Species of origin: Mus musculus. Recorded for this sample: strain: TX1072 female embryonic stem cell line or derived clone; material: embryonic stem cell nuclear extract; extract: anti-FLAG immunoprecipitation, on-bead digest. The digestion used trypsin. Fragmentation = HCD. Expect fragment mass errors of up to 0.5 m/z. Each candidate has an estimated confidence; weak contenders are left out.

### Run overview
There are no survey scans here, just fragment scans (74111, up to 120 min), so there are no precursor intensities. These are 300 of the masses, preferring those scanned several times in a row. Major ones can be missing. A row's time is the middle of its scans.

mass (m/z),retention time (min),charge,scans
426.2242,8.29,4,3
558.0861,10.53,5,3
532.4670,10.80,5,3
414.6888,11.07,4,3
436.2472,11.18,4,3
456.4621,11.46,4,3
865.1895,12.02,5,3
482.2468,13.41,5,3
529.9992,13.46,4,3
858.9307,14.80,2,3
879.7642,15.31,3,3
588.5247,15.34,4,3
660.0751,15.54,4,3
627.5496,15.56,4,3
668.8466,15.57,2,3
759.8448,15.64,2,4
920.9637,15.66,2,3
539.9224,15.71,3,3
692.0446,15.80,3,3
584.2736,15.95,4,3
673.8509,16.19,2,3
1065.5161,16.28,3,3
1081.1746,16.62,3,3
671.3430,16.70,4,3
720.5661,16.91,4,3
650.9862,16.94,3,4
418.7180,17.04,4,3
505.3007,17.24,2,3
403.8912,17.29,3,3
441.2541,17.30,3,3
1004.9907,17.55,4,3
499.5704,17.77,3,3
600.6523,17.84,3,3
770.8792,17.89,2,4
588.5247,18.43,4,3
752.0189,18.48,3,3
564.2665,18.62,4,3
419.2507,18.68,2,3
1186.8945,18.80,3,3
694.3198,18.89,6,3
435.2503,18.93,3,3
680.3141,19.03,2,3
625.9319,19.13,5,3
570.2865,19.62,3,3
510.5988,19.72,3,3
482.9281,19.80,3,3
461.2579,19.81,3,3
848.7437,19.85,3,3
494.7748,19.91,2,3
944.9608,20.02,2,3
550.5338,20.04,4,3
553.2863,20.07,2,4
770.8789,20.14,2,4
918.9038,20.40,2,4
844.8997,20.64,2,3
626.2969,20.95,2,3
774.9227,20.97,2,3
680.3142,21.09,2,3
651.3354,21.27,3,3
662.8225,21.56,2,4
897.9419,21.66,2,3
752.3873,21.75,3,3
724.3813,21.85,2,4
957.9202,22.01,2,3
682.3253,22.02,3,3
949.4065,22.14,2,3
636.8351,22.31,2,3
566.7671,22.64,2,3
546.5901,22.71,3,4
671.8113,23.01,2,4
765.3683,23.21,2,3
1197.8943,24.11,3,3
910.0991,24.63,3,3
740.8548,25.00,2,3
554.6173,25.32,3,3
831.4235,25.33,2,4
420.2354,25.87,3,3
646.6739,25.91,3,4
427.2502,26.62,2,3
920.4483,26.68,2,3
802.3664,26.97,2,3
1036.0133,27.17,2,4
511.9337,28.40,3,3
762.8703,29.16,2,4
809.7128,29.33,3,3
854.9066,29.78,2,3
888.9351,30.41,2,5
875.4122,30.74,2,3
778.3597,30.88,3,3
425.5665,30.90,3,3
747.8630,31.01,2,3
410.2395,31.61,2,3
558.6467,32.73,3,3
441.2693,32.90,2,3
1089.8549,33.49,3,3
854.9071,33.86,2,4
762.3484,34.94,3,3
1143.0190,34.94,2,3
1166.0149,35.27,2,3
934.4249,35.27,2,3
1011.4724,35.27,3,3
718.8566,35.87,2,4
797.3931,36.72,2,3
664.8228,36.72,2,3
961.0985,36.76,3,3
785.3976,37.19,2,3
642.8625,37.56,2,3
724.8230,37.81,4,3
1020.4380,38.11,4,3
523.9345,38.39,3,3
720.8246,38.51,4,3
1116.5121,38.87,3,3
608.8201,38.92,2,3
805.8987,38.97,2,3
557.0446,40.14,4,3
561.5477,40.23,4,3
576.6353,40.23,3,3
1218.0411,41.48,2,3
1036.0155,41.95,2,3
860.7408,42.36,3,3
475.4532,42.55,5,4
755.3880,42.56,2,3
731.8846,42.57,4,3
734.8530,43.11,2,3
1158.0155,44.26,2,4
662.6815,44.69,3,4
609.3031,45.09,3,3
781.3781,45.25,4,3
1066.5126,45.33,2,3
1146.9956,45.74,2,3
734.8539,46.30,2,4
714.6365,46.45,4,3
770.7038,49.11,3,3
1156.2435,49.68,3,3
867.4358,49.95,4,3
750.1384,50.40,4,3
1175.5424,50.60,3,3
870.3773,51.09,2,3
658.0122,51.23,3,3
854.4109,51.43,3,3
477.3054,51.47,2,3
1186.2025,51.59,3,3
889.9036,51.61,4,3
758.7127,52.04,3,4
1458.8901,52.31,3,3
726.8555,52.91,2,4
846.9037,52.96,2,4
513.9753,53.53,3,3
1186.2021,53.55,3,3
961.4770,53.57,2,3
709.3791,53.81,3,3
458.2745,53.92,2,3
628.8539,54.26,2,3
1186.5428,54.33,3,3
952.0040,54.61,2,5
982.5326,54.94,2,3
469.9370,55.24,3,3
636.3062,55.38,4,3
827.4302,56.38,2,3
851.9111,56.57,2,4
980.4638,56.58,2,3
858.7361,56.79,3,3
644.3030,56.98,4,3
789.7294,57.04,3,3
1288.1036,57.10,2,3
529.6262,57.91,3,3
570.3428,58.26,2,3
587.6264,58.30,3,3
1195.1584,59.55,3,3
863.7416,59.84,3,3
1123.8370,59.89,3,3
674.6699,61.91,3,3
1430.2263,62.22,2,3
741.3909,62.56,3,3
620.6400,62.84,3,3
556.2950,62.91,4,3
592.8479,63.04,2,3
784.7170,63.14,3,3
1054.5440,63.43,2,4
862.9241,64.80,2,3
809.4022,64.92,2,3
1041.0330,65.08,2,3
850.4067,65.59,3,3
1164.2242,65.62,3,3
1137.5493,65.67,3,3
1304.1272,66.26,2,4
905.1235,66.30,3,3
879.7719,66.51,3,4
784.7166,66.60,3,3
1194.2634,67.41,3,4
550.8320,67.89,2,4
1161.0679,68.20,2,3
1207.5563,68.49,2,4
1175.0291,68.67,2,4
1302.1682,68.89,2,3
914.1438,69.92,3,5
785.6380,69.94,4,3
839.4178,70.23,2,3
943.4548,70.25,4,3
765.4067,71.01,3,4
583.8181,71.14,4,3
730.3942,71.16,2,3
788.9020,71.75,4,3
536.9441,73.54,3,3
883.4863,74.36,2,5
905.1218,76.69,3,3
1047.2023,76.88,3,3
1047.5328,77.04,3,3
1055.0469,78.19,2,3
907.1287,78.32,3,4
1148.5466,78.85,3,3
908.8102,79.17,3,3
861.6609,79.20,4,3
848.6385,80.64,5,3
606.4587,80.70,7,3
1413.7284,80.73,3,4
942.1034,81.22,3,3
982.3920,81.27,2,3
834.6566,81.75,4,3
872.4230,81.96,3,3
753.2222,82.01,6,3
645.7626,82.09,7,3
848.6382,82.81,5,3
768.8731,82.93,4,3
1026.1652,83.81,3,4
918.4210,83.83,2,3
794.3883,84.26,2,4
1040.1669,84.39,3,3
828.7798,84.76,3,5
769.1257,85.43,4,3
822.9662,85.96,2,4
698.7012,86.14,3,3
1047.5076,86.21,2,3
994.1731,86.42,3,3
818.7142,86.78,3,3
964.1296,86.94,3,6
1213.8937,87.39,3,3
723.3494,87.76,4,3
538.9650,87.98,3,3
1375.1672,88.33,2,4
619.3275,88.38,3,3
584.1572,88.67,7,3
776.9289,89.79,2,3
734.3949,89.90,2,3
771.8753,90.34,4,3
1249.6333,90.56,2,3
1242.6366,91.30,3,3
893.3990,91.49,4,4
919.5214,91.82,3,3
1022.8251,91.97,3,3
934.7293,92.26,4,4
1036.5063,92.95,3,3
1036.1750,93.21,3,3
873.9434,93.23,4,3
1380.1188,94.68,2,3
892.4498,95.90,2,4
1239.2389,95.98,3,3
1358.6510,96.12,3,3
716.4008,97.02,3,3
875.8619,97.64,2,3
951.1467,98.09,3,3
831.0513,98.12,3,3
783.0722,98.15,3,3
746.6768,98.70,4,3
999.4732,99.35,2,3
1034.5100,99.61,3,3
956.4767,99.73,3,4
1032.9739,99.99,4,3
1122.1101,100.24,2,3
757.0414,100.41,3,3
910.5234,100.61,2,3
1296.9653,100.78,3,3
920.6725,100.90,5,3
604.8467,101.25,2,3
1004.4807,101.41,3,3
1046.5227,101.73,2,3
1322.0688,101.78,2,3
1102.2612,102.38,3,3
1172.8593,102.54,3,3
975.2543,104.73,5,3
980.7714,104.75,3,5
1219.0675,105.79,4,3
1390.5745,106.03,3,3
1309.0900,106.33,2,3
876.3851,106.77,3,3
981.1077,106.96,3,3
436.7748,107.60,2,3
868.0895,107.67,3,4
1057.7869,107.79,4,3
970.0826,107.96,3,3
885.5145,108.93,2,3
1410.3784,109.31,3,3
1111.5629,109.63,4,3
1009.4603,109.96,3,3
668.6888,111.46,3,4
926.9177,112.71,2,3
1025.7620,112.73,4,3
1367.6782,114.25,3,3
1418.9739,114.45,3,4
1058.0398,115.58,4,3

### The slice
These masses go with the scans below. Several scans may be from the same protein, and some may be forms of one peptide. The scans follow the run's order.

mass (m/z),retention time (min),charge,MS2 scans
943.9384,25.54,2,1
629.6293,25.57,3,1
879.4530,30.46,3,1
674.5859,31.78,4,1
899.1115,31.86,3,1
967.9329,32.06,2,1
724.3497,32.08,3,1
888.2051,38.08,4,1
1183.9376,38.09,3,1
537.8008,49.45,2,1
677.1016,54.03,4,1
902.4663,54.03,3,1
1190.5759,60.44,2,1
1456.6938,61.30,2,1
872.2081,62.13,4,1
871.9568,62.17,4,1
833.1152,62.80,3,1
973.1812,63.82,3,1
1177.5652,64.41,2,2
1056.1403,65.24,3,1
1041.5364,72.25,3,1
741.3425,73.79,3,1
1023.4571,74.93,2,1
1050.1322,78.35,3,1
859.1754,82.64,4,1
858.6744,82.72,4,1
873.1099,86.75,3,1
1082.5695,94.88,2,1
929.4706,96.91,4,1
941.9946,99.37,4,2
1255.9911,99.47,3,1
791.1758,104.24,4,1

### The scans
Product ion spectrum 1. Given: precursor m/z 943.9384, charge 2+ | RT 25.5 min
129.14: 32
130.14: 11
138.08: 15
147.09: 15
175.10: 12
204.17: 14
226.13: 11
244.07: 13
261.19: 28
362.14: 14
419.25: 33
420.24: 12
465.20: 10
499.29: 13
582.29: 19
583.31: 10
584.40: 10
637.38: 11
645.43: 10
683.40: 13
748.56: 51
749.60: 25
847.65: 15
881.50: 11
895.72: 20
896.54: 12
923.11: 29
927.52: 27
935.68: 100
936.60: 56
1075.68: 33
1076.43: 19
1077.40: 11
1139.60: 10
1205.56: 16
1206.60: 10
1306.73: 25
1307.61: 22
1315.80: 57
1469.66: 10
Fragment annotation:
y(1) +K 147.09
y(2) +N 261.19
y(3) +T 362.14
y(4) +G 419.25
y(5) +Y 582.29
y(6) +T 683.40
b(4) 465.20
b(9) 1076.43
y(1)-H2O 129.14
y(2)-NH3 244.07
y(11)-NH3 1306.73
y(4) isotope 420.24
b(9) isotope 1077.40
y(11)-NH3 isotope 1307.61
Interpretation: TCMEVLRENQTYGTNK [near certain, 99%]
Protein: Kinesin-like protein KIF23 (Kif23, E9Q5G3)

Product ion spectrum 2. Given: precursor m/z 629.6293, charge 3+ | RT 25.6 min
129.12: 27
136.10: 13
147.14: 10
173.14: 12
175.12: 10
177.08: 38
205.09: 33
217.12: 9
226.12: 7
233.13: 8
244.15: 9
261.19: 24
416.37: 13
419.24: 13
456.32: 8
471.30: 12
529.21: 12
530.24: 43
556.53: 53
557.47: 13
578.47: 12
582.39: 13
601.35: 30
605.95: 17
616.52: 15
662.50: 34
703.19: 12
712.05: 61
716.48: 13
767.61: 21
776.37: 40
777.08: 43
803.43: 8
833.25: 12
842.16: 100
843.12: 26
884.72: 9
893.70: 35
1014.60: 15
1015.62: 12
Same neutral mass as scan 1, at another charge and at about the same time. Shared peaks include that scan's y(1), y(2), y(4) and y(5).
Fragment annotation:
y(1) +K 147.14
y(2) +N 261.19
y(4) +GT 419.24
y(5) +Y 582.39
y(10)++ 605.95
y(11)++ +L 662.50
y(12)++ +V 712.05
y(13)++ +E 776.37
y(14)++ +M 842.16
y(15)++ +C 893.70
b(2) +TC 205.09
b(4)++ +ME 233.13
y(1)-H2O 129.12
y(2)-NH3 244.15
y(13)-H2O++ 767.61
a(2) 177.08
b(7) or y(14)-H2O++ 833.25
immonium Y 136.10
Interpretation: TCMEVLRENQTYGTNK [near certain, 99%]
Protein: Kinesin-like protein KIF23 (Kif23, E9Q5G3)

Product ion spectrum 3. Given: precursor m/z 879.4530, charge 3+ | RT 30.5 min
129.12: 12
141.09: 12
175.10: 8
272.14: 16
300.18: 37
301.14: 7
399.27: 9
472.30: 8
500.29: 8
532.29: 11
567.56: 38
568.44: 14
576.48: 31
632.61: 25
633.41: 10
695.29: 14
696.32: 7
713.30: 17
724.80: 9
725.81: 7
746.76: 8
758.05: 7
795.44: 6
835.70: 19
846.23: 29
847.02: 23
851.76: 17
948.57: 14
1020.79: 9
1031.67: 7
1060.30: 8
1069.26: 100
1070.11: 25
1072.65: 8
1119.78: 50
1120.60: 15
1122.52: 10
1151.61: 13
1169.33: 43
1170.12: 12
Fragment annotation:
y(1) +R 175.10
y(4) +PSL 472.30
y(10) 1072.65
y(14)++ 695.29
y(20)++ 1020.79
y(21)++ +P 1069.26
y(21)+++ 713.30
y(22)++ +T 1119.78
y(22)+++ 746.76
y(23)++ +V 1169.33
b(2) +LW 300.18
b(3) +V 399.27
b(4) +T 500.29
y(21)-H2O++ 1060.30
b(22)-H2O++ 1122.52
a(2) 272.14
Interpretation: LWVTPSSENPHGATSTVSQGKPSLR [very likely, 90%]
Protein: Tight junction protein 1 (Tjp1, A0A0U1RPB2)

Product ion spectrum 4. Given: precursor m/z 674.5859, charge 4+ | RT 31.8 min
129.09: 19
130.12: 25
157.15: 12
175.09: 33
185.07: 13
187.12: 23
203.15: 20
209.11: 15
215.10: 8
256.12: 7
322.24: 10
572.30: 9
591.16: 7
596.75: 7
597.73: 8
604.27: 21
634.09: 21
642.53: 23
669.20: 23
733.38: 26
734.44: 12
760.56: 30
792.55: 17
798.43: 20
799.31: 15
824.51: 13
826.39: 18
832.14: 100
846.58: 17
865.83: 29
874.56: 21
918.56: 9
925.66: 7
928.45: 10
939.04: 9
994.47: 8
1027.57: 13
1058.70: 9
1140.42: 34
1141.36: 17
Fragment annotation:
y(5) 604.27
y(6) +E 733.38
y(7) +L 846.58
y(16)++ 994.47
y(17)++ +E 1058.70
y(18)++ +Y 1140.42
y(18)+++ 760.56
y(19)+++ +I 798.43
y(20)+++ +T 832.14
y(21)+++ +T 865.83
b(2) +TT 203.15
b(15)++ 925.66
y(1)-H2O 129.09
y(1)-NH3 130.12
b(2)-H2O 185.07
a(2) 175.09
y(6) isotope 734.44
Interpretation: TTTIYEEDKRNLQQELESQNQK [very likely, 90%]
Protein: Kinesin-like protein KIF23 (Kif23, E9Q5G3)

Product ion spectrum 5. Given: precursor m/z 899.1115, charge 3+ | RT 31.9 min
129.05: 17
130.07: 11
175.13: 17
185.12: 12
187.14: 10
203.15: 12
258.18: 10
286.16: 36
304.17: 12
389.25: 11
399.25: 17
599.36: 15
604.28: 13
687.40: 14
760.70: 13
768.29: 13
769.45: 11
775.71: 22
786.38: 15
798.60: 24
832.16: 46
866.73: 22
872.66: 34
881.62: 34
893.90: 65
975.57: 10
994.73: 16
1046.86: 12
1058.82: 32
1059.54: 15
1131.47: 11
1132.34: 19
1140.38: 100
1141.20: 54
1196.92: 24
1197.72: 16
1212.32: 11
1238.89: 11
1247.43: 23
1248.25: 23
Same neutral mass as scan 4, at another charge and at about the same time. The peaks in common include scan 4's b(2), y(5), y(17)++, y(18)++, y(18)+++ and y(20)+++.
Fragment annotation:
y(3) +NQK 389.25
y(5) +SQ 604.28
y(8) +ELE 975.57
y(17)++ 1058.82
y(18)++ +Y 1140.38
y(18)+++ 760.70
y(19)++ +I 1196.92
y(20)++ +T 1247.43
y(20)+++ 832.16
b(2) +TT 203.15
b(3) +T 304.17
b(17)++ 1046.86
y(1)-H2O 129.05
y(2)-NH3 258.18
b(2)-H2O 185.12
b(3)-H2O 286.16
b(4)-H2O 399.25
a(2) 175.13
Interpretation: TTTIYEEDKRNLQQELESQNQK [very likely, 90%]
Protein: Kinesin-like protein KIF23 (Kif23, E9Q5G3)

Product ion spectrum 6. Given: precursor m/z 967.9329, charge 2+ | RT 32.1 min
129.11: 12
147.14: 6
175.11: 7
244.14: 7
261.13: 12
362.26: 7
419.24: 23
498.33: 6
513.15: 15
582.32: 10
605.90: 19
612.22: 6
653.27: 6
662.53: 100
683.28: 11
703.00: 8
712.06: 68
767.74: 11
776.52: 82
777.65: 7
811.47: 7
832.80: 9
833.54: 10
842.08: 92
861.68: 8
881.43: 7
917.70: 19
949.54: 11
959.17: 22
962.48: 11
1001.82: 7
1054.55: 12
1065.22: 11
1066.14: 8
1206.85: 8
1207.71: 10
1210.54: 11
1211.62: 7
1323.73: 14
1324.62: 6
Relative to scan 2, the neutral mass is about 47.99 Da heavier. The peaks in common include scan 2's y(1), y(2), y(4), y(5), y(10)++, y(11)++, y(12)++ and y(13)++. Moved by the same mass, divided by the ion's charge: scan 2's y(15)++ to 917.70.
Fragment annotation:
y(1) +K 147.14
y(2) +N 261.13
y(3) +T 362.26
y(4) +G 419.24
y(5) +Y 582.32
y(6) +T 683.28
y(7) +Q 811.47
y(9) +EN 1054.55
y(10) +R 1210.54
y(10)++ 605.90
y(11) +L 1323.73
y(11)++ 662.53
y(12)++ +V 712.06
y(13)++ +E 776.52
y(15)++ +C[Dioxidation]M[Oxidation] 917.70
b(4) 513.15
b(5) +V 612.22
b(7) +LR 881.43
y(1)-H2O 129.11
y(2)-NH3 244.14
y(11)-H2O++ 653.27
y(12)-H2O++ 703.00
p-H2O++ 959.17
y(10) isotope 1211.62
y(11) isotope 1324.62
Interpretation: TC[Dioxidation]M[Oxidation]EVLRENQTYGTNK [very likely, 85%]; anything else [long shot, 15%]
Protein: Kinesin-like protein KIF23 (Kif23, E9Q5G3)

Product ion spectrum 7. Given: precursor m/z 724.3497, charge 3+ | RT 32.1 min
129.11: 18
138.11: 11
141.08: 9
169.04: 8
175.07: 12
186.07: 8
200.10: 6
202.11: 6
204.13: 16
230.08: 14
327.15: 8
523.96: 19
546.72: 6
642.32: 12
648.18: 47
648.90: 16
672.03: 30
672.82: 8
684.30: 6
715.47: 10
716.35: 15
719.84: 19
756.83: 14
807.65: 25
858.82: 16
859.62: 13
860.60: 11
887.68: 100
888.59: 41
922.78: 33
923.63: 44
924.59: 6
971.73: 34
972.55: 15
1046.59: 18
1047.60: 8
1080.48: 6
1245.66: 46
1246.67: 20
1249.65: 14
Fragment annotation:
y(1) +R 175.07
y(5) 642.32
y(10) 1245.66
y(11)++ +P 672.03
y(14)++ +TGL 807.65
y(15)++ +C 858.82
y(16)++ +G 887.68
y(17)++ +A 922.78
y(18)++ +P 971.73
y(18)+++ 648.18
b(2) +DN 230.08
b(3) +P 327.15
b(8) 716.35
a(2) 202.11
y(12)-NH3++ or y(12)-H2O++ 719.84
y(10) isotope 1246.67
Interpretation: DNPAGCTGLPSYSEHPTLRR [near certain, 99%]
Protein: NHS-like protein 2 (Nhsl2, B1AXH1)

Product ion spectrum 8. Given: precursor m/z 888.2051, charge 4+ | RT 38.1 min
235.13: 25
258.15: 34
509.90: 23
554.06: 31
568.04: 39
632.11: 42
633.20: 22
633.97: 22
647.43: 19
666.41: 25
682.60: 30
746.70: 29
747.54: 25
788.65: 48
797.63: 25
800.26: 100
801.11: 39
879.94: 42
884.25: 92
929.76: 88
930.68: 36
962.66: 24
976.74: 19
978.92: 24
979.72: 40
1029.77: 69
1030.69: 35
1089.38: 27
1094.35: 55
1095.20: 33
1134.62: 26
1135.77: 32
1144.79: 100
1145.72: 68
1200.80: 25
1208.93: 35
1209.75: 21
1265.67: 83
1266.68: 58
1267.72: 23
Fragment annotation:
y(6) 647.43
y(12) 1265.67
y(17)++ 929.76
y(18)++ +V 978.92
y(19)++ +T 1029.77
y(20)++ +E 1094.35
y(21)++ +T 1144.79
y(22)++ +Q 1208.93
b(5) 666.41
b(10) 1134.62
b(10)++ 568.04
b(11)++ +Q 632.11
b(12)++ +T 682.60
b(14)++ +ET 797.63
b(17)++ +VMQ 976.74
a(2) 258.15
b(13)++ or y(7) 746.70
y(12) isotope 1266.68
Interpretation: WVDHKPASNVQTETVMQPHVPHAITVSVANEK [very likely, 90%]
Protein: Kinesin-like protein KIF23 (Kif23, E9Q5G3)

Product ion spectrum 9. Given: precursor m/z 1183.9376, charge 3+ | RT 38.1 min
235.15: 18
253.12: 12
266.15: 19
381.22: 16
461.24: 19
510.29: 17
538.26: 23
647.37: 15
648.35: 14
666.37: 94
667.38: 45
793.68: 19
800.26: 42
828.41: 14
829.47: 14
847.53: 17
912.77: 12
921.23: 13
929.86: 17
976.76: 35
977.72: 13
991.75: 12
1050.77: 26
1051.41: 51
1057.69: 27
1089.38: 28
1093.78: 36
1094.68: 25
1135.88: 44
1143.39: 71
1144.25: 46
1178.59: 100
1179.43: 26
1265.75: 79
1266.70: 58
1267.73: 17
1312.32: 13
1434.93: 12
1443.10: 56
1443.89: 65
The same neutral mass as scan 8, in a different charge state and at about the same time. Recurring here: that scan's b(5), b(17)++, y(6) and y(12).
Fragment annotation:
y(4) 461.24
y(6) +SV 647.37
y(8) +TV 847.53
y(12) 1265.75
y(27)++ 1443.10
y(29)+++ +HK 1050.77
b(4) 538.26
b(5) +K 666.37
b(16)++ 912.77
b(17)++ +Q 976.76
b(19)++ +PH 1093.78
b(20)++ +V 1143.39
a(4) 510.29
y(15)++ or y(22)-H2O+++ 800.26
b(5) isotope 667.38
y(12) isotope 1266.70
Interpretation: WVDHKPASNVQTETVMQPHVPHAITVSVANEK [very likely, 90%]
Protein: Kinesin-like protein KIF23 (Kif23, E9Q5G3)

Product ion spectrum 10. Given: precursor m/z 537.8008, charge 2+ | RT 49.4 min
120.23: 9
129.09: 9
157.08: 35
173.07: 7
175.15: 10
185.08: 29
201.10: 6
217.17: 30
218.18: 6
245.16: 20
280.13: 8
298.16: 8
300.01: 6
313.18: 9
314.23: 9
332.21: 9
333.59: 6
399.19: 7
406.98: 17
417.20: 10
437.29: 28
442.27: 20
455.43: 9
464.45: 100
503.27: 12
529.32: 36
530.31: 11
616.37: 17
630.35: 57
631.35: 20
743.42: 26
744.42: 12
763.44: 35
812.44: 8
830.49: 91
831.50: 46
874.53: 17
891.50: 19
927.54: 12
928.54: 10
Fragment annotation:
y(1) +R 175.15
y(4) +PGL 442.27
y(5) +S 529.32
y(6) +T 630.35
y(7) +L 743.42
y(8) +S 830.49
y(9) +P 927.54
y(9)++ 464.45
b(2) +FP 245.16
b(3) +S 332.21
y(1)-H2O 157.08
y(8)-H2O 812.44
y(9)-H2O++ 455.43
b(3)-H2O 314.23
a(2) 217.17
a(4) 417.20
y(5) isotope 530.31
y(6) isotope 631.35
y(7) isotope 744.42
y(8) isotope 831.50
Interpretation: FPSLTSPGLR [near certain, 99%]
Protein: NHS-like protein 2 (Nhsl2, B1AXH1)

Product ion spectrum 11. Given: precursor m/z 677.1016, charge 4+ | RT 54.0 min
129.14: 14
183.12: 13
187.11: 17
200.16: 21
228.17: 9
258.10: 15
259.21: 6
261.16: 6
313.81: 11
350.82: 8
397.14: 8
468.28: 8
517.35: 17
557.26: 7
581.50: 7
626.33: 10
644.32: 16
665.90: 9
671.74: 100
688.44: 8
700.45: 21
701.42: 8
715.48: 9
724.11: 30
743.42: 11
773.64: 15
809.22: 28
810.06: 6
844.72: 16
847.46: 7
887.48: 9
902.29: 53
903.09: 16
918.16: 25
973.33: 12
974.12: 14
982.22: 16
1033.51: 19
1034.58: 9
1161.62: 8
Fragment annotation:
y(5) 517.35
y(8) +QEL 887.48
y(16)++ 918.16
y(17)++ +Q 982.22
y(18)+++ +V 688.44
b(2) +TR 258.10
b(6) 557.26
b(7) +S 644.32
b(8) +V 743.42
b(18)++ 974.12
b(7)-H2O 626.33
y(15)++ or b(24)+++ 844.72
Interpretation: TRGGGQSVQFTDIETLKQELPTGSR [very likely, 90%]
Protein: Kinesin-like protein KIF23 (Kif23, E9Q5G3)

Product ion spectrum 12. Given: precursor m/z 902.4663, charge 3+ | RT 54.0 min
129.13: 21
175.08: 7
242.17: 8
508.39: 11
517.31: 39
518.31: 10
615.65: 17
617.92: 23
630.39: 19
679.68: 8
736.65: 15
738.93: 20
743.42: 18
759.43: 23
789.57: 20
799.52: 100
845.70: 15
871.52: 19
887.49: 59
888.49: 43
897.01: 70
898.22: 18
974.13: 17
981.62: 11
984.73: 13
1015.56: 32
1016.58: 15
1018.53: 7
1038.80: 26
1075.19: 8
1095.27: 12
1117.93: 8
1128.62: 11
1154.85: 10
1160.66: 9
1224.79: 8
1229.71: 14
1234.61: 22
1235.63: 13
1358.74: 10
Same neutral mass as scan 11, in a different charge state and at about the same time. Recurring here: that scan's b(8), b(18)++, y(5) and y(8).
Fragment annotation:
y(1) +R 175.08
y(5) 517.31
y(6) +L 630.39
y(7) +E 759.43
y(8) +Q 887.49
y(9) +K 1015.56
y(9)++ 508.39
y(10) +L 1128.62
y(11) +T 1229.71
y(11)++ 615.65
y(12) +E 1358.74
y(12)++ 679.68
y(13)++ +I 736.65
y(19)++ 1075.19
y(23)++ 1224.79
b(8) 743.42
b(9) +Q 871.52
b(10) +F 1018.53
b(12) +TD 1234.61
b(12)++ 617.92
b(14)++ +IE 738.93
b(15)++ +T 789.57
b(18)++ +LKQ 974.13
b(19)++ +E 1038.80
b(20)++ +L 1095.27
y(5) isotope 518.31
y(8) isotope 888.49
y(9) isotope 1016.58
b(12) isotope 1235.63
Interpretation: TRGGGQSVQFTDIETLKQELPTGSR [near certain, 99%]
Protein: Kinesin-like protein KIF23 (Kif23, E9Q5G3)

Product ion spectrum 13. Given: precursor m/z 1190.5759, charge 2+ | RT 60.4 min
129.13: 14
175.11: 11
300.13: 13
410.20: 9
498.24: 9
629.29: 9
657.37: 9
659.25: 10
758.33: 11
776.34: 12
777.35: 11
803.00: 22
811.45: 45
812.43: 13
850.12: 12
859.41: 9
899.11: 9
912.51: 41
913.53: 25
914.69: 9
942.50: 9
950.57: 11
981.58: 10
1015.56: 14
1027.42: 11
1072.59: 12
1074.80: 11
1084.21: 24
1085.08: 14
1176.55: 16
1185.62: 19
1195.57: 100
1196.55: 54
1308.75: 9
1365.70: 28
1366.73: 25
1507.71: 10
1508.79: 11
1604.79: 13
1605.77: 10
Fragment annotation:
y(1) +R 175.11
y(6) 657.37
y(8) +PG 811.45
y(9) +T 912.51
y(10) +D 1027.42
y(12) +PA 1195.57
y(13) +L 1308.75
y(14) +G 1365.70
y(16) +AA 1507.71
y(17) +P 1604.79
y(17)++ 803.00
b(7) 776.34
b(10) +PAA 1015.56
b(11) +G 1072.59
b(12) +L 1185.62
b(3)-H2O 300.13
b(6)-H2O 629.29
b(7)-H2O 758.33
y(8) isotope 812.43
y(9) isotope 913.53
y(12) isotope 1196.55
y(14) isotope 1366.73
y(16) isotope 1508.79
y(17) isotope 1605.77
Interpretation: VSMLSEEPAAGLPADTPGPAANER [very likely, 90%]
Protein: Neuroepithelial cell-transforming gene 1 protein (Net1, Q9Z206)

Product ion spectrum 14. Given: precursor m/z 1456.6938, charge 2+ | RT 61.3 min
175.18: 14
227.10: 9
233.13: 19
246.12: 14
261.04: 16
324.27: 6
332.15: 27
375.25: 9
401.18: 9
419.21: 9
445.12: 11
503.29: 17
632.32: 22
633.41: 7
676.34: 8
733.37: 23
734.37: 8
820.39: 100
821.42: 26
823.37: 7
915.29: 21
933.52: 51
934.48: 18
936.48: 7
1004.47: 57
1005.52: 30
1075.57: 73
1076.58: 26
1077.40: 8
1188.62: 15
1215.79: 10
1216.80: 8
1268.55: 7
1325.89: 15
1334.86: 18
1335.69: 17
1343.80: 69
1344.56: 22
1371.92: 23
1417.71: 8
Fragment annotation:
y(1) +R 175.18
y(2) +A 246.12
y(3) +E 375.25
y(4) +Q 503.29
y(5) +E 632.32
y(6) +T 733.37
y(7) +S 820.39
y(8) +L 933.52
y(9) +A 1004.47
y(10) +A 1075.57
y(11) +I 1188.62
y(13) +DN 1417.71
y(26)++ 1343.80
b(2) +IL 227.10
b(3) +P 324.27
y(26)-H2O++ 1334.86
y(5) isotope 633.41
y(6) isotope 734.37
y(7) isotope 821.42
y(8) isotope 934.48
y(9) isotope 1005.52
y(10) isotope 1076.58
Interpretation: ILPYASTSSEGSNSTDNIAALSTEQEAR [near certain, 99%]
Protein: NHS-like protein 2 (Nhsl2, B1AXH1)

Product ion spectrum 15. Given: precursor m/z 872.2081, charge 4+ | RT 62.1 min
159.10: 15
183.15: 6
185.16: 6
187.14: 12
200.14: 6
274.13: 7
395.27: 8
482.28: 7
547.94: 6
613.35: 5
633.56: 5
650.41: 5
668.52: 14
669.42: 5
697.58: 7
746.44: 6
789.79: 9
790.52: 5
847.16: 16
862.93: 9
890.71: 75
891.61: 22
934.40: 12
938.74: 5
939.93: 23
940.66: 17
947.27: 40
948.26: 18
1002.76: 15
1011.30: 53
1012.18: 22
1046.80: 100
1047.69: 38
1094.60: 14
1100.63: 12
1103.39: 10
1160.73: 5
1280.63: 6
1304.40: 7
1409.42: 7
Fragment annotation:
y(7) 934.40
y(10)++ +LMS 633.56
y(13)++ +GQQ 789.79
y(14)++ +N 847.16
y(15)++ +S 890.71
y(16)++ +I 947.27
y(17)++ +Q 1011.30
y(19)++ +IA 1103.39
y(23)++ 1304.40
y(25)++ +PL 1409.42
y(25)+++ 939.93
y(30)+++ 1100.63
b(2) +SV 187.14
b(3) +S 274.13
b(7) 668.52
b(13) 1280.63
b(7)-H2O 650.41
a(2) 159.10
y(18)++ or b(21)++ 1046.80
b(7) isotope 669.42
Interpretation: SVSPSPLPLSSNNIAQISNGQQLMSQPQLHRR via the M+1 peak [likely, 75%]; SVSPSPLPLSSNNIAQISN[Deamidated]GQQLMSQPQLHRR [long shot, 5%]; anything else [long shot, 20%]
Protein: Kinesin-like protein KIF23 (Kif23, E9Q5G3)

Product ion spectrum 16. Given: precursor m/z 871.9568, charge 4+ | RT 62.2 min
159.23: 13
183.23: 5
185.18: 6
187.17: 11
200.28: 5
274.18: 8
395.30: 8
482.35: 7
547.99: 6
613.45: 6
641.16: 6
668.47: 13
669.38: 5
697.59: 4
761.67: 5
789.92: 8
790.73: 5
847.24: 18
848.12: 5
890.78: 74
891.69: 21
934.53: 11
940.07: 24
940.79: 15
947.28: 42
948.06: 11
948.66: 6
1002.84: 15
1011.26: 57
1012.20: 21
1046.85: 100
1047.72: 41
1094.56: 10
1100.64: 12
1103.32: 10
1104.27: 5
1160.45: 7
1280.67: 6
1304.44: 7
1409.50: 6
Fragment annotation:
y(7) 934.53
y(12)++ 761.67
y(13)++ +G 789.92
y(14)++ +N 847.24
y(15)++ +S 890.78
y(16)++ +I 947.28
y(17)++ +Q 1011.26
y(19)++ +IA 1103.32
y(20)++ +N 1160.45
y(23)++ +SSN 1304.44
y(25)++ +PL 1409.50
y(25)+++ 940.07
y(30)+++ 1100.64
b(2) +SV 187.17
b(3) +S 274.18
b(7) 668.47
b(13) 1280.67
a(2) 159.23
y(18)++ or b(21)++ 1046.85
b(7) isotope 669.38
Interpretation: SVSPSPLPLSSNNIAQISNGQQLMSQPQLHRR [near certain, 99%]
Protein: Kinesin-like protein KIF23 (Kif23, E9Q5G3)

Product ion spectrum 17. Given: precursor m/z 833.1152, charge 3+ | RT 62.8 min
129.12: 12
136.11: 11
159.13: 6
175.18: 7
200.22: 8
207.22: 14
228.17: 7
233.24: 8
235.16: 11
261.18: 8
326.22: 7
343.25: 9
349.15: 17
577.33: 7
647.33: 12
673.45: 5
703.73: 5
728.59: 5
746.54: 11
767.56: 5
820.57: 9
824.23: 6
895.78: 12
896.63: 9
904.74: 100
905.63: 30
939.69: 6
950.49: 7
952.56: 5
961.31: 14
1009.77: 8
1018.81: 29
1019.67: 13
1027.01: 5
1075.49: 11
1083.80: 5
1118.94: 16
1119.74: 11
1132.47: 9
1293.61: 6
Fragment annotation:
y(14)++ 820.57
y(16)++ +PA 904.74
y(17)++ +I 961.31
y(18)++ +D 1018.81
y(19)++ +I 1075.49
y(20)++ +N 1132.47
b(2) +AY 235.16
b(3) +N 349.15
b(3)++ 175.18
b(5) +ID 577.33
y(1)-H2O 129.12
y(16)-H2O++ 895.78
y(18)-H2O++ 1009.77
a(2) 207.22
immonium Y 136.11
Interpretation: AYNIDIPATQQTTHIEALLEKK [very likely, 90%]
Protein: Structural maintenance of chromosomes flexible hinge domain-containing protein 1 (Smchd1, Q6P5D8)

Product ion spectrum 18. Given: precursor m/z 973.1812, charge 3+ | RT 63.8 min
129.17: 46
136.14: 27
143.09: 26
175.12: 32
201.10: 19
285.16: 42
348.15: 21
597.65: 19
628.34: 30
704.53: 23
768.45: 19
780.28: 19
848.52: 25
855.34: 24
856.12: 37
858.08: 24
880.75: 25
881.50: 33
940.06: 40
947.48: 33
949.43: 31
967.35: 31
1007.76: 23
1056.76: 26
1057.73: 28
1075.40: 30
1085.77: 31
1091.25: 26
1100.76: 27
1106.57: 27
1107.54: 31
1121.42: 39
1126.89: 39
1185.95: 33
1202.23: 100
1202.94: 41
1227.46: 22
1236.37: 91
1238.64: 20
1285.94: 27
Fragment annotation: nothing assigned
Interpretation: none found

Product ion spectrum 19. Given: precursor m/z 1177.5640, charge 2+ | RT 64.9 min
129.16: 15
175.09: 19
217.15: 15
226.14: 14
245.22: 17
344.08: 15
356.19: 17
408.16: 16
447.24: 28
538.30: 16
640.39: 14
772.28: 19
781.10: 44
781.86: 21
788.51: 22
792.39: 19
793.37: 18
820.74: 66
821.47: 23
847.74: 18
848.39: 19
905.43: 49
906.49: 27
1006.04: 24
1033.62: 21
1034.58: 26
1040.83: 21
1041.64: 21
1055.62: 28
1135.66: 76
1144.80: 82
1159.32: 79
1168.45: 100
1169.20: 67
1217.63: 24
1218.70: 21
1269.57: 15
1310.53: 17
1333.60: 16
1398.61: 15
Fragment annotation:
y(1) +R 175.09
y(10) 1269.57
y(11) +E 1398.61
y(14)++ +PKA 848.39
y(17)++ +CVN 1006.04
y(18)++ +V 1055.62
b(2) +MI 245.22
b(3) +V 344.08
b(4) +C 447.24
a(2) 217.15
p-H2O++ 1168.45
Interpretation: MIVCVNPKAEDYEESLQVMR [very likely, 90%]
Protein: Kinesin-like protein KIF23 (Kif23, E9Q5G3)

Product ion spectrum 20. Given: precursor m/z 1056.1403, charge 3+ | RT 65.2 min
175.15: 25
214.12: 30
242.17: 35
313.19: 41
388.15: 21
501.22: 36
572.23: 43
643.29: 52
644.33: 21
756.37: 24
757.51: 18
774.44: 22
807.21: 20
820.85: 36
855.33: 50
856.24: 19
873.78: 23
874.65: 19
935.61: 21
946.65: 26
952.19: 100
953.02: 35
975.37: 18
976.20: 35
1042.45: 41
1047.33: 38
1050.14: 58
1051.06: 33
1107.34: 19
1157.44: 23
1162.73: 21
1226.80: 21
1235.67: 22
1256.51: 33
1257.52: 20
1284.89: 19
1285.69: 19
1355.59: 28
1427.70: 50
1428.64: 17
Fragment annotation:
y(1) +R 175.15
y(6) 774.44
y(20)++ 1107.34
y(22)++ +QQ 1235.67
y(23)++ +V 1284.89
y(26)++ +PGM 1427.70
y(26)+++ 952.19
y(27)+++ +A 976.20
b(2) +QL 242.17
b(3) +A 313.19
y(5)-H2O 643.29
y(6)-H2O 756.37
y(21)-H2O++ 1162.73
a(2) 214.12
p-H2O+++ 1050.14
Interpretation: QLAPGMVQQMQSVCSDCN[Deamidated]GEGEVINEKDR [toss-up, 55%]; QLAPGMVQQMQ[Deamidated]SVCSDCNGEGEVINEKDR [long shot, 10%]; QLAPGMVQQMQSVCSDCNGEGEVINEKDR via the M+1 peak [long shot, 10%]; anything else [long shot, 25%]
Protein: DnaJ homolog subfamily A member 2 (Dnaja2, Q9QYJ0), if the peptide is right

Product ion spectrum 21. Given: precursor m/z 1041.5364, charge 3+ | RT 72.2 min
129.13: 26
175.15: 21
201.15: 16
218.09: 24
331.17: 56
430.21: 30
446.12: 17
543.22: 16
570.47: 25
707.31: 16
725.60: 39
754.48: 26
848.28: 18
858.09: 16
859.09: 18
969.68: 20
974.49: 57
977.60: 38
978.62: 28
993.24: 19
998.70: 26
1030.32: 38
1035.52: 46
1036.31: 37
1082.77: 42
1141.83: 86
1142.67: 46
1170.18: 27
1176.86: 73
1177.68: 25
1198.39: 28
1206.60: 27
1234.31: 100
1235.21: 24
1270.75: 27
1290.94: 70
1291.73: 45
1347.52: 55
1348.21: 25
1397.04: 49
Fragment annotation:
y(5) 570.47
y(7) +AL 754.48
y(10) +SHY 1141.83
y(11) +E 1270.75
y(17)++ 1082.77
y(19)++ +ST 1176.86
y(20)++ +D 1234.31
y(21)++ +I 1290.94
y(22)++ +L 1347.52
y(23)++ +V 1397.04
b(2) +NC 218.09
b(3) +I 331.17
b(4) +V 430.21
b(5) +L 543.22
b(25)+++ 993.24
y(1)-H2O 129.13
b(2)-NH3 201.15
y(10) isotope 1142.67
Interpretation: NCIVLIDSTPYRQWYESHYALPLGRK [very likely, 90%]
Protein: Small ribosomal subunit protein eS8 (Rps8, P62242)

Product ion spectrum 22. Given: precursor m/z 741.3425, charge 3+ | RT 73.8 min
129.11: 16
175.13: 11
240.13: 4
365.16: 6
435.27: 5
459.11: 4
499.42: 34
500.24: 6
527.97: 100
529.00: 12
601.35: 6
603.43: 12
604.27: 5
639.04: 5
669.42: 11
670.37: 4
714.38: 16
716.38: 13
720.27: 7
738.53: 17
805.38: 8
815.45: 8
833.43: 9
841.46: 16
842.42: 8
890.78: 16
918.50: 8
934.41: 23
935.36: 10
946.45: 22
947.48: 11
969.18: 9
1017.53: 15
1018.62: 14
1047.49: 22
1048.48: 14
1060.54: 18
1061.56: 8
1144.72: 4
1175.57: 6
Fragment annotation:
y(1) +R 175.13
y(5) 601.35
y(6) +D 716.38
y(7) +V 815.45
b(7) 805.38
b(8) +E 934.41
y(9) or b(9) 1047.49
b(8) isotope 935.36
Interpretation: SNDRNSMEIQCEVDALLER [very likely, 90%]
Protein: Kinesin-like protein KIF23 (Kif23, E9Q5G3)

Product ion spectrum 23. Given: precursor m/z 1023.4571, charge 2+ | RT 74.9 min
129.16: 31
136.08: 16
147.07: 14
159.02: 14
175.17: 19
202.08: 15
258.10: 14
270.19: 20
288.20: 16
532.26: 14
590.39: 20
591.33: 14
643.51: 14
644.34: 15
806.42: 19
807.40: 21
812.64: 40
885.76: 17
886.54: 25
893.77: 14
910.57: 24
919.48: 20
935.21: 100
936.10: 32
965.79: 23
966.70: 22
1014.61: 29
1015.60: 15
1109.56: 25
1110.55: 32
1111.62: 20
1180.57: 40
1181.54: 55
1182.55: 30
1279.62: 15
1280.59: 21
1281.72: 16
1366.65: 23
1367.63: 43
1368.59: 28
Fragment annotation:
y(1) +K 147.07
y(4) +WEQ 590.39
y(6) +SE 806.42
y(7) +I 919.48
y(9) +SC 1109.56
y(10) +A 1180.57
y(11) +V 1279.62
y(12) +S 1366.65
b(2) +SN 202.08
y(1)-H2O 129.16
y(2)-NH3 258.10
immonium W 159.02
Interpretation: SNSCSSISVASCISEWEQK via the M+1 peak [near certain, 99%]
Protein: Kinesin-like protein KIF23 (Kif23, E9Q5G3)

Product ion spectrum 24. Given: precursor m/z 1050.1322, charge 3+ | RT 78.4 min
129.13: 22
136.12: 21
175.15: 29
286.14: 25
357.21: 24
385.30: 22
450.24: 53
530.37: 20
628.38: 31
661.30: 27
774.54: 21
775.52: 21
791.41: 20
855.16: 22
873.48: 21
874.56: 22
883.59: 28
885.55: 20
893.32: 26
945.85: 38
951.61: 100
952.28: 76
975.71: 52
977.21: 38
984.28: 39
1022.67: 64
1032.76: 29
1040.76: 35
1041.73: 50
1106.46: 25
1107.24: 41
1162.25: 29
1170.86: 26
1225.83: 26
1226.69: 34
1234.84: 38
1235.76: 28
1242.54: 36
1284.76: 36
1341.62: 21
Fragment annotation:
y(1) +R 175.15
y(5) 661.30
y(6) +I 774.54
y(7) +V 873.48
y(18)++ 977.21
y(19)++ +Q 1041.73
y(20)++ +M 1107.24
y(21)++ +Q 1170.86
y(22)++ +Q 1234.84
y(23)++ +V 1284.76
y(27)+++ 975.71
b(5) 450.24
b(18)++ 952.28
y(21)-H2O++ 1162.25
b(8)-NH3 791.41
y(9)++ or y(4)-NH3 530.37
y(19)-H2O++ or y(19)-NH3++ 1032.76
Interpretation: [Gln->pyro-Glu]-QLAPGMVQQMQSVCSDCNGEGEVINEKDR [very likely, 90%]
Protein: DnaJ homolog subfamily A member 2 (Dnaja2, Q9QYJ0)

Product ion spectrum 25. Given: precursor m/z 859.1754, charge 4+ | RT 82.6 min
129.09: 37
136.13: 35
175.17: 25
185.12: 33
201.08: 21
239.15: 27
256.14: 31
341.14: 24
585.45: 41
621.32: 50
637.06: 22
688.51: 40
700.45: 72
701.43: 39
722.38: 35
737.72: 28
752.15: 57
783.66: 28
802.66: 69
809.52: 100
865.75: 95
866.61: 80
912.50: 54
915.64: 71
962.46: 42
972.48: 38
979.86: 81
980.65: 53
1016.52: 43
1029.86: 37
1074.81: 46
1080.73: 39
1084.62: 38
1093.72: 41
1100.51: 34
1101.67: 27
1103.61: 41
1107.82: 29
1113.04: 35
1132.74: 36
Fragment annotation:
y(1) +R 175.17
y(5) 621.32
y(6) +T 722.38
y(8) +LH 972.48
y(9) +Q 1100.51
y(14)++ 809.52
y(15)++ +I 865.75
y(16)++ +V 915.64
y(17)++ +E 979.86
y(18)++ +V 1029.86
y(20)++ +CC 1132.74
b(2) +VR 256.14
b(6) 700.45
b(8) +PD 912.50
b(10)++ +QE 585.45
b(11)++ +C 637.06
b(12)++ +C 688.51
b(13)++ +V 737.72
b(14)++ +E 802.66
b(2)-NH3 239.15
immonium Y 136.13
b(6) isotope 701.43
y(9) isotope 1101.67
Interpretation: VRPLSFPDQECCVEVIN[Deamidated]STTLQLHTPEGYR via the M+1 peak [toss-up, 45%]; VRPLSFPDQECCVEVINSTTLQLHTPEGYR via the M+2 peak [long shot, 35%]; VRPLSFPDQECCVEVINSTTLQ[Deamidated]LHTPEGYR via the M+1 peak [long shot, 5%]
The extra dalton could be deamidation or an isotope peak.
Protein: Kinesin-like protein KIF23 (Kif23, E9Q5G3)

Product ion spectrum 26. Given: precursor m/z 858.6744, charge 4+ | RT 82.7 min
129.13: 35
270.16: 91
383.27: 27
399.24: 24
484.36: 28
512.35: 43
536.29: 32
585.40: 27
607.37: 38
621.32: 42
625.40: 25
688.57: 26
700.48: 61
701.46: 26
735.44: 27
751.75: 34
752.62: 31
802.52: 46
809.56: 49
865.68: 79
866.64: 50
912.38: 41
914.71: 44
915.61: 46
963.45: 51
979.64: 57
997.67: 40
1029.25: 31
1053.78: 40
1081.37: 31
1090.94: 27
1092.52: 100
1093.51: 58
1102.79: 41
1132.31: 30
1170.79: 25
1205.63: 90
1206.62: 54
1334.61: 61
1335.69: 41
Fragment annotation:
y(5) 621.32
y(10)++ 607.37
y(15)++ 865.68
y(17)++ +EV 979.64
y(18)++ +V 1029.25
y(20)++ +CC 1132.31
b(6) 700.48
b(7)++ +P 399.24
b(8) +D 912.38
b(10)++ +QE 585.40
b(12)++ +CC 688.57
b(14)++ +VE 802.52
b(6) isotope 701.46
Interpretation: VRPLSFPDQECCVEVINSTTLQLHTPEGYR [very likely, 90%]
Protein: Kinesin-like protein KIF23 (Kif23, E9Q5G3)

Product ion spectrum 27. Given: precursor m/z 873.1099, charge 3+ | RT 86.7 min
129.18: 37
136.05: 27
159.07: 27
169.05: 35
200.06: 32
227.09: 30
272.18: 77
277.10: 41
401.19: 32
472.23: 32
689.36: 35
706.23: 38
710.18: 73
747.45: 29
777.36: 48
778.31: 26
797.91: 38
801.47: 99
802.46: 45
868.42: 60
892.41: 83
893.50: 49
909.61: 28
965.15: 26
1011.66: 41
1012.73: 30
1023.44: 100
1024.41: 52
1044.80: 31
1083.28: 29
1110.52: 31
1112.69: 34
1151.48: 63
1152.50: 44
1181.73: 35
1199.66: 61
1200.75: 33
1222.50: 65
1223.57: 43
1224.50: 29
Fragment annotation:
y(2) +PR 272.18
y(3) +E 401.19
y(4) +A 472.23
y(6) +CM 706.23
y(7) +A 777.36
y(8) +D 892.41
y(9) +M 1023.44
y(10) +Q 1151.48
y(11) +A 1222.50
y(13)++ +PV 710.18
y(18)++ 965.15
b(7) 801.47
b(9) +PL 1011.66
b(10) +T 1112.69
b(11) +S 1199.66
b(15)++ 797.91
b(11)-H2O 1181.73
immonium Y 136.05
y(7) isotope 778.31
b(7) isotope 802.46
y(8) isotope 893.50
b(9) isotope 1012.73
y(9) isotope 1024.41
y(10) isotope 1152.50
b(11) isotope 1200.75
y(11) isotope 1223.57
Interpretation: KPSVLYLPLTSPVAQMDACMAEPR [near certain, 99%]
Protein: NHS-like protein 2 (Nhsl2, B1AXH1)

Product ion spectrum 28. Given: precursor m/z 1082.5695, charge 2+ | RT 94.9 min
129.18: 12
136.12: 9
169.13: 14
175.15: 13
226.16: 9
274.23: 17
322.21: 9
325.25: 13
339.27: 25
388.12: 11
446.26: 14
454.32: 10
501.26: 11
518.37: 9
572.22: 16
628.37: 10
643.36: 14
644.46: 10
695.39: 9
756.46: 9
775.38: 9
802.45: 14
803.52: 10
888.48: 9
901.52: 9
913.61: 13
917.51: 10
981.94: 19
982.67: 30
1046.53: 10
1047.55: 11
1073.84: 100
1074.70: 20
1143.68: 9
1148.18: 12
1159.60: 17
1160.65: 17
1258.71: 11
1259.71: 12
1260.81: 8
Fragment annotation:
y(1) +R 175.15
y(2) +V 274.23
y(4) +GD 446.26
y(7) +LQD 802.45
y(8) +D 917.51
y(9) +E 1046.53
y(10) +L 1159.60
y(11) +V 1258.71
b(2) +QP 226.16
b(3) +I 339.27
b(3)-NH3 322.21
b(5)-NH3 518.37
b(7)-NH3 775.38
b(8)-NH3 888.48
Interpretation: QPIPVQELVLEDLQDGDVR via the M+1 peak [near certain, 99%]
Protein: Neuroepithelial cell-transforming gene 1 protein (Net1, Q9Z206)

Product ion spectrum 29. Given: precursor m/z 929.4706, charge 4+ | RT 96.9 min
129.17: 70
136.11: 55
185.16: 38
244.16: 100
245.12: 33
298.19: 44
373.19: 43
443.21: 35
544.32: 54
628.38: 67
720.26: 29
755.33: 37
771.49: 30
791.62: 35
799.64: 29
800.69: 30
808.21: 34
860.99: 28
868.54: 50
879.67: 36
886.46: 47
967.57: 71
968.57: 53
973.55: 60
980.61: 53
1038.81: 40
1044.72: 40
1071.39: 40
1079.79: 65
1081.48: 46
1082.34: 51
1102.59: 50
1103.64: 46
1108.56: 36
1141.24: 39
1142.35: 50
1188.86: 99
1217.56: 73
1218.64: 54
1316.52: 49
Fragment annotation:
y(2) +PK 244.16
y(4) +AQ 443.21
y(5) +T 544.32
y(7) +NI 771.49
y(8) +D 886.46
y(9) +S 973.55
y(10) +E 1102.59
y(11) +D 1217.56
y(12) +V 1316.52
y(19)++ 1082.34
b(7) 755.33
b(8) +L 868.54
b(9) +V 967.57
y(1)-H2O 129.17
b(9) isotope 968.57
y(11) isotope 1218.64
Interpretation: VKPDSEVLVIENGTAFPFQVEVVDESDNITAQPK [very likely, 90%]
Protein: Structural maintenance of chromosomes flexible hinge domain-containing protein 1 (Smchd1, Q6P5D8)

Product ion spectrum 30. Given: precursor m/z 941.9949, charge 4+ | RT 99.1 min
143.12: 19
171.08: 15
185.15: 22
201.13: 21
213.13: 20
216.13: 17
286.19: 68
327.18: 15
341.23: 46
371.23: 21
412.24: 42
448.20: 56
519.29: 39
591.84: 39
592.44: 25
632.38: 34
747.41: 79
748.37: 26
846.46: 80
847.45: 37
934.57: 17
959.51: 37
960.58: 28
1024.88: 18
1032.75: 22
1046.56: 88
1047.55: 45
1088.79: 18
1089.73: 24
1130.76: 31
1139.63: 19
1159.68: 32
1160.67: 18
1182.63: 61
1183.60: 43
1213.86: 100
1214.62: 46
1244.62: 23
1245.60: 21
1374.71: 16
Fragment annotation:
y(4) 448.20
y(5) +A 519.29
y(6) +L 632.38
y(7) +D 747.41
y(8) +V 846.46
y(9) +L 959.51
y(10) +S 1046.56
y(11) +L 1159.68
y(13) +SQ 1374.71
b(2) +LV 213.13
b(3) +Q 341.23
b(3)++ 171.08
b(4) +A 412.24
b(19)++ 1032.75
b(21)++ +IT 1139.63
y(2)-H2O 286.19
b(21)-H2O++ 1130.76
a(2) 185.15
y(7) isotope 748.37
y(8) isotope 847.45
y(9) isotope 960.58
y(10) isotope 1047.55
y(11) isotope 1160.67
Interpretation: LVQAPLDADGDNVLQEKEQITISQLSLVDLAGSER [very likely, 90%]
Protein: Kinesin-like protein KIF23 (Kif23, E9Q5G3)

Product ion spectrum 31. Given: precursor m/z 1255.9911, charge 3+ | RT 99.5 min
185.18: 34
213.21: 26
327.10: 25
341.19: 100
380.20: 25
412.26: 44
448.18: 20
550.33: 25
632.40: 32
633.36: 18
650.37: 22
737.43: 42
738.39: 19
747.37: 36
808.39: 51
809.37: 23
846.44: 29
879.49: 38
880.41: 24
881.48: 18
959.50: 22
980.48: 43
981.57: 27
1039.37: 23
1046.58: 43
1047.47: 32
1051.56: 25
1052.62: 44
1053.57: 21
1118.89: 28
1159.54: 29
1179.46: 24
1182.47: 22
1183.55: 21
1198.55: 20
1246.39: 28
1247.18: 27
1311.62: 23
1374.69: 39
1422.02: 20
Fragment annotation:
y(4) 448.18
y(6) +LA 632.40
y(7) +D 747.37
y(8) +V 846.44
y(9) +L 959.50
y(10) +S 1046.58
y(11) +L 1159.54
y(13) +SQ 1374.69
y(26)++ 1422.02
y(31)+++ 1118.89
b(2) +LV 213.21
b(3) +Q 341.19
b(4) +A 412.26
b(7) +PLD 737.43
b(8) +A 808.39
b(10) +DG 980.48
a(2) 185.18
y(6) isotope 633.36
b(7) isotope 738.39
b(8) isotope 809.37
b(10) isotope 981.57
y(10) isotope 1047.47
Interpretation: LVQAPLDADGDNVLQEKEQITISQLSLVDLAGSER via the M+1 peak [very likely, 85%]; anything else [long shot, 15%]
Protein: Kinesin-like protein KIF23 (Kif23, E9Q5G3)

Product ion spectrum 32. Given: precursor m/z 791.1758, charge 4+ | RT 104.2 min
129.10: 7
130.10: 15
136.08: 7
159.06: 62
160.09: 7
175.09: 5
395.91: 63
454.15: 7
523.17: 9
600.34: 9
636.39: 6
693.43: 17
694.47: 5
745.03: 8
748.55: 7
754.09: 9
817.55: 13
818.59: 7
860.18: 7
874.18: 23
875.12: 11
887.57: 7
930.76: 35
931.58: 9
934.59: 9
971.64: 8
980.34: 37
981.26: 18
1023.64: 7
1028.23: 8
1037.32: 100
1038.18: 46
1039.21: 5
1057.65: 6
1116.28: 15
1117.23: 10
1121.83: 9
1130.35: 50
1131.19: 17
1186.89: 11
Fragment annotation:
y(1) +R 175.09
y(4) +NAY 523.17
y(5) +L 636.39
y(6) +G 693.43
y(7)++ +P 395.91
b(6) 600.34
b(16)++ 817.55
b(17)++ +I 874.18
b(18)++ +L 930.76
b(19)++ +V 980.34
b(20)++ +N 1037.32
b(21)++ +W 1130.35
b(21)+++ 754.09
b(22)++ +L 1186.89
b(5)-H2O 454.15
b(20)-H2O++ 1028.23
immonium Y 136.08
immonium W 159.06
y(6) isotope 694.47
Interpretation: IGEATKPDGTVEQIGHILVNWLPGLNAYR [very likely, 90%]
Protein: Neuroepithelial cell-transforming gene 1 protein (Net1, Q9Z206)

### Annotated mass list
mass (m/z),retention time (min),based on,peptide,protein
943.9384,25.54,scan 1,TCMEVLRENQTYGTNK,Kif23
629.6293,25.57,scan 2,TCMEVLRENQTYGTNK,Kif23
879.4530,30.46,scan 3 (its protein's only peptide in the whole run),LWVTPSSENPHGATSTVSQGKPSLR,Tjp1 (rests on one peptide)
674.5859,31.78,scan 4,TTTIYEEDKRNLQQELESQNQK,Kif23
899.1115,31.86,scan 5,TTTIYEEDKRNLQQELESQNQK,Kif23
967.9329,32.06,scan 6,TC[Dioxidation]M[Oxidation]EVLRENQTYGTNK,Kif23
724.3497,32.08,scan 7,DNPAGCTGLPSYSEHPTLRR,Nhsl2
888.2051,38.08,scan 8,WVDHKPASNVQTETVMQPHVPHAITVSVANEK,Kif23
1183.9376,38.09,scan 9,WVDHKPASNVQTETVMQPHVPHAITVSVANEK,Kif23
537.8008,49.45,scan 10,FPSLTSPGLR,Nhsl2
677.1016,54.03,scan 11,TRGGGQSVQFTDIETLKQELPTGSR,Kif23
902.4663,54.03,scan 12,TRGGGQSVQFTDIETLKQELPTGSR,Kif23
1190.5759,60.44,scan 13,VSMLSEEPAAGLPADTPGPAANER,Net1
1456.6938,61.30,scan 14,ILPYASTSSEGSNSTDNIAALSTEQEAR,Nhsl2
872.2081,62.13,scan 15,SVSPSPLPLSSNNIAQISNGQQLMSQPQLHRR via the M+1 peak (modification uncertain),Kif23
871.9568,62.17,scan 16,SVSPSPLPLSSNNIAQISNGQQLMSQPQLHRR,Kif23
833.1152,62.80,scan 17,AYNIDIPATQQTTHIEALLEKK,Smchd1
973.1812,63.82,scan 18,no label,-
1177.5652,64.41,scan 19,MIVCVNPKAEDYEESLQVMR,Kif23
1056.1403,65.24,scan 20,QLAPGMVQQMQSVCSDCN[Deamidated]GEGEVINEKDR (uncertain),"Dnaja2, if the peptide is right"
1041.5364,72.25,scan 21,NCIVLIDSTPYRQWYESHYALPLGRK,Rps8
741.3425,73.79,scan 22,SNDRNSMEIQCEVDALLER,Kif23
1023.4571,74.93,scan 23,SNSCSSISVASCISEWEQK via the M+1 peak,Kif23
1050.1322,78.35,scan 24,[Gln->pyro-Glu]-QLAPGMVQQMQSVCSDCNGEGEVINEKDR,Dnaja2
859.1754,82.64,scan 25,VRPLSFPDQECCVEVIN[Deamidated]STTLQLHTPEGYR via the M+1 peak (uncertain),Kif23
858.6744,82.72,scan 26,VRPLSFPDQECCVEVINSTTLQLHTPEGYR,Kif23
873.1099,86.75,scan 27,KPSVLYLPLTSPVAQMDACMAEPR,Nhsl2
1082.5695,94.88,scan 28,QPIPVQELVLEDLQDGDVR via the M+1 peak,Net1
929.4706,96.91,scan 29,VKPDSEVLVIENGTAFPFQVEVVDESDNITAQPK,Smchd1
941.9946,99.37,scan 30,LVQAPLDADGDNVLQEKEQITISQLSLVDLAGSER,Kif23
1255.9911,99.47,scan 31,LVQAPLDADGDNVLQEKEQITISQLSLVDLAGSER via the M+1 peak,Kif23
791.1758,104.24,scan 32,IGEATKPDGTVEQIGHILVNWLPGLNAYR,Net1

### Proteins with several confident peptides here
- Scans 1, 2, 4, 5, 6, 8, 9, 11, 12, 15, 16, 19, 22, 23, 25, 26, 30 and 31: 10 peptides of Kinesin-like protein KIF23 (Kif23, E9Q5G3). These scans cover residues 32-61, 155-173, 309-343, 369-384, 409-428, 579-600, 683-733, 812-843 and 876-900 of its 953 residues.
- Scans 7, 10, 14 and 27: 4 peptides of NHS-like protein 2 (Nhsl2, B1AXH1). These scans cover residues 336-345, 445-464, 522-549 and 1001-1024 of its 1219 residues.
- Scans 13, 28 and 32: 3 peptides of Neuroepithelial cell-transforming gene 1 protein (Net1, Q9Z206). These scans cover residues 20-43, 236-264 and 429-447 of its 595 residues.
- Scans 17 and 29: 2 peptides of Structural maintenance of chromosomes flexible hinge domain-containing protein 1 (Smchd1, Q6P5D8). These scans cover residues 932-965 and 1675-1696 of its 2007 residues.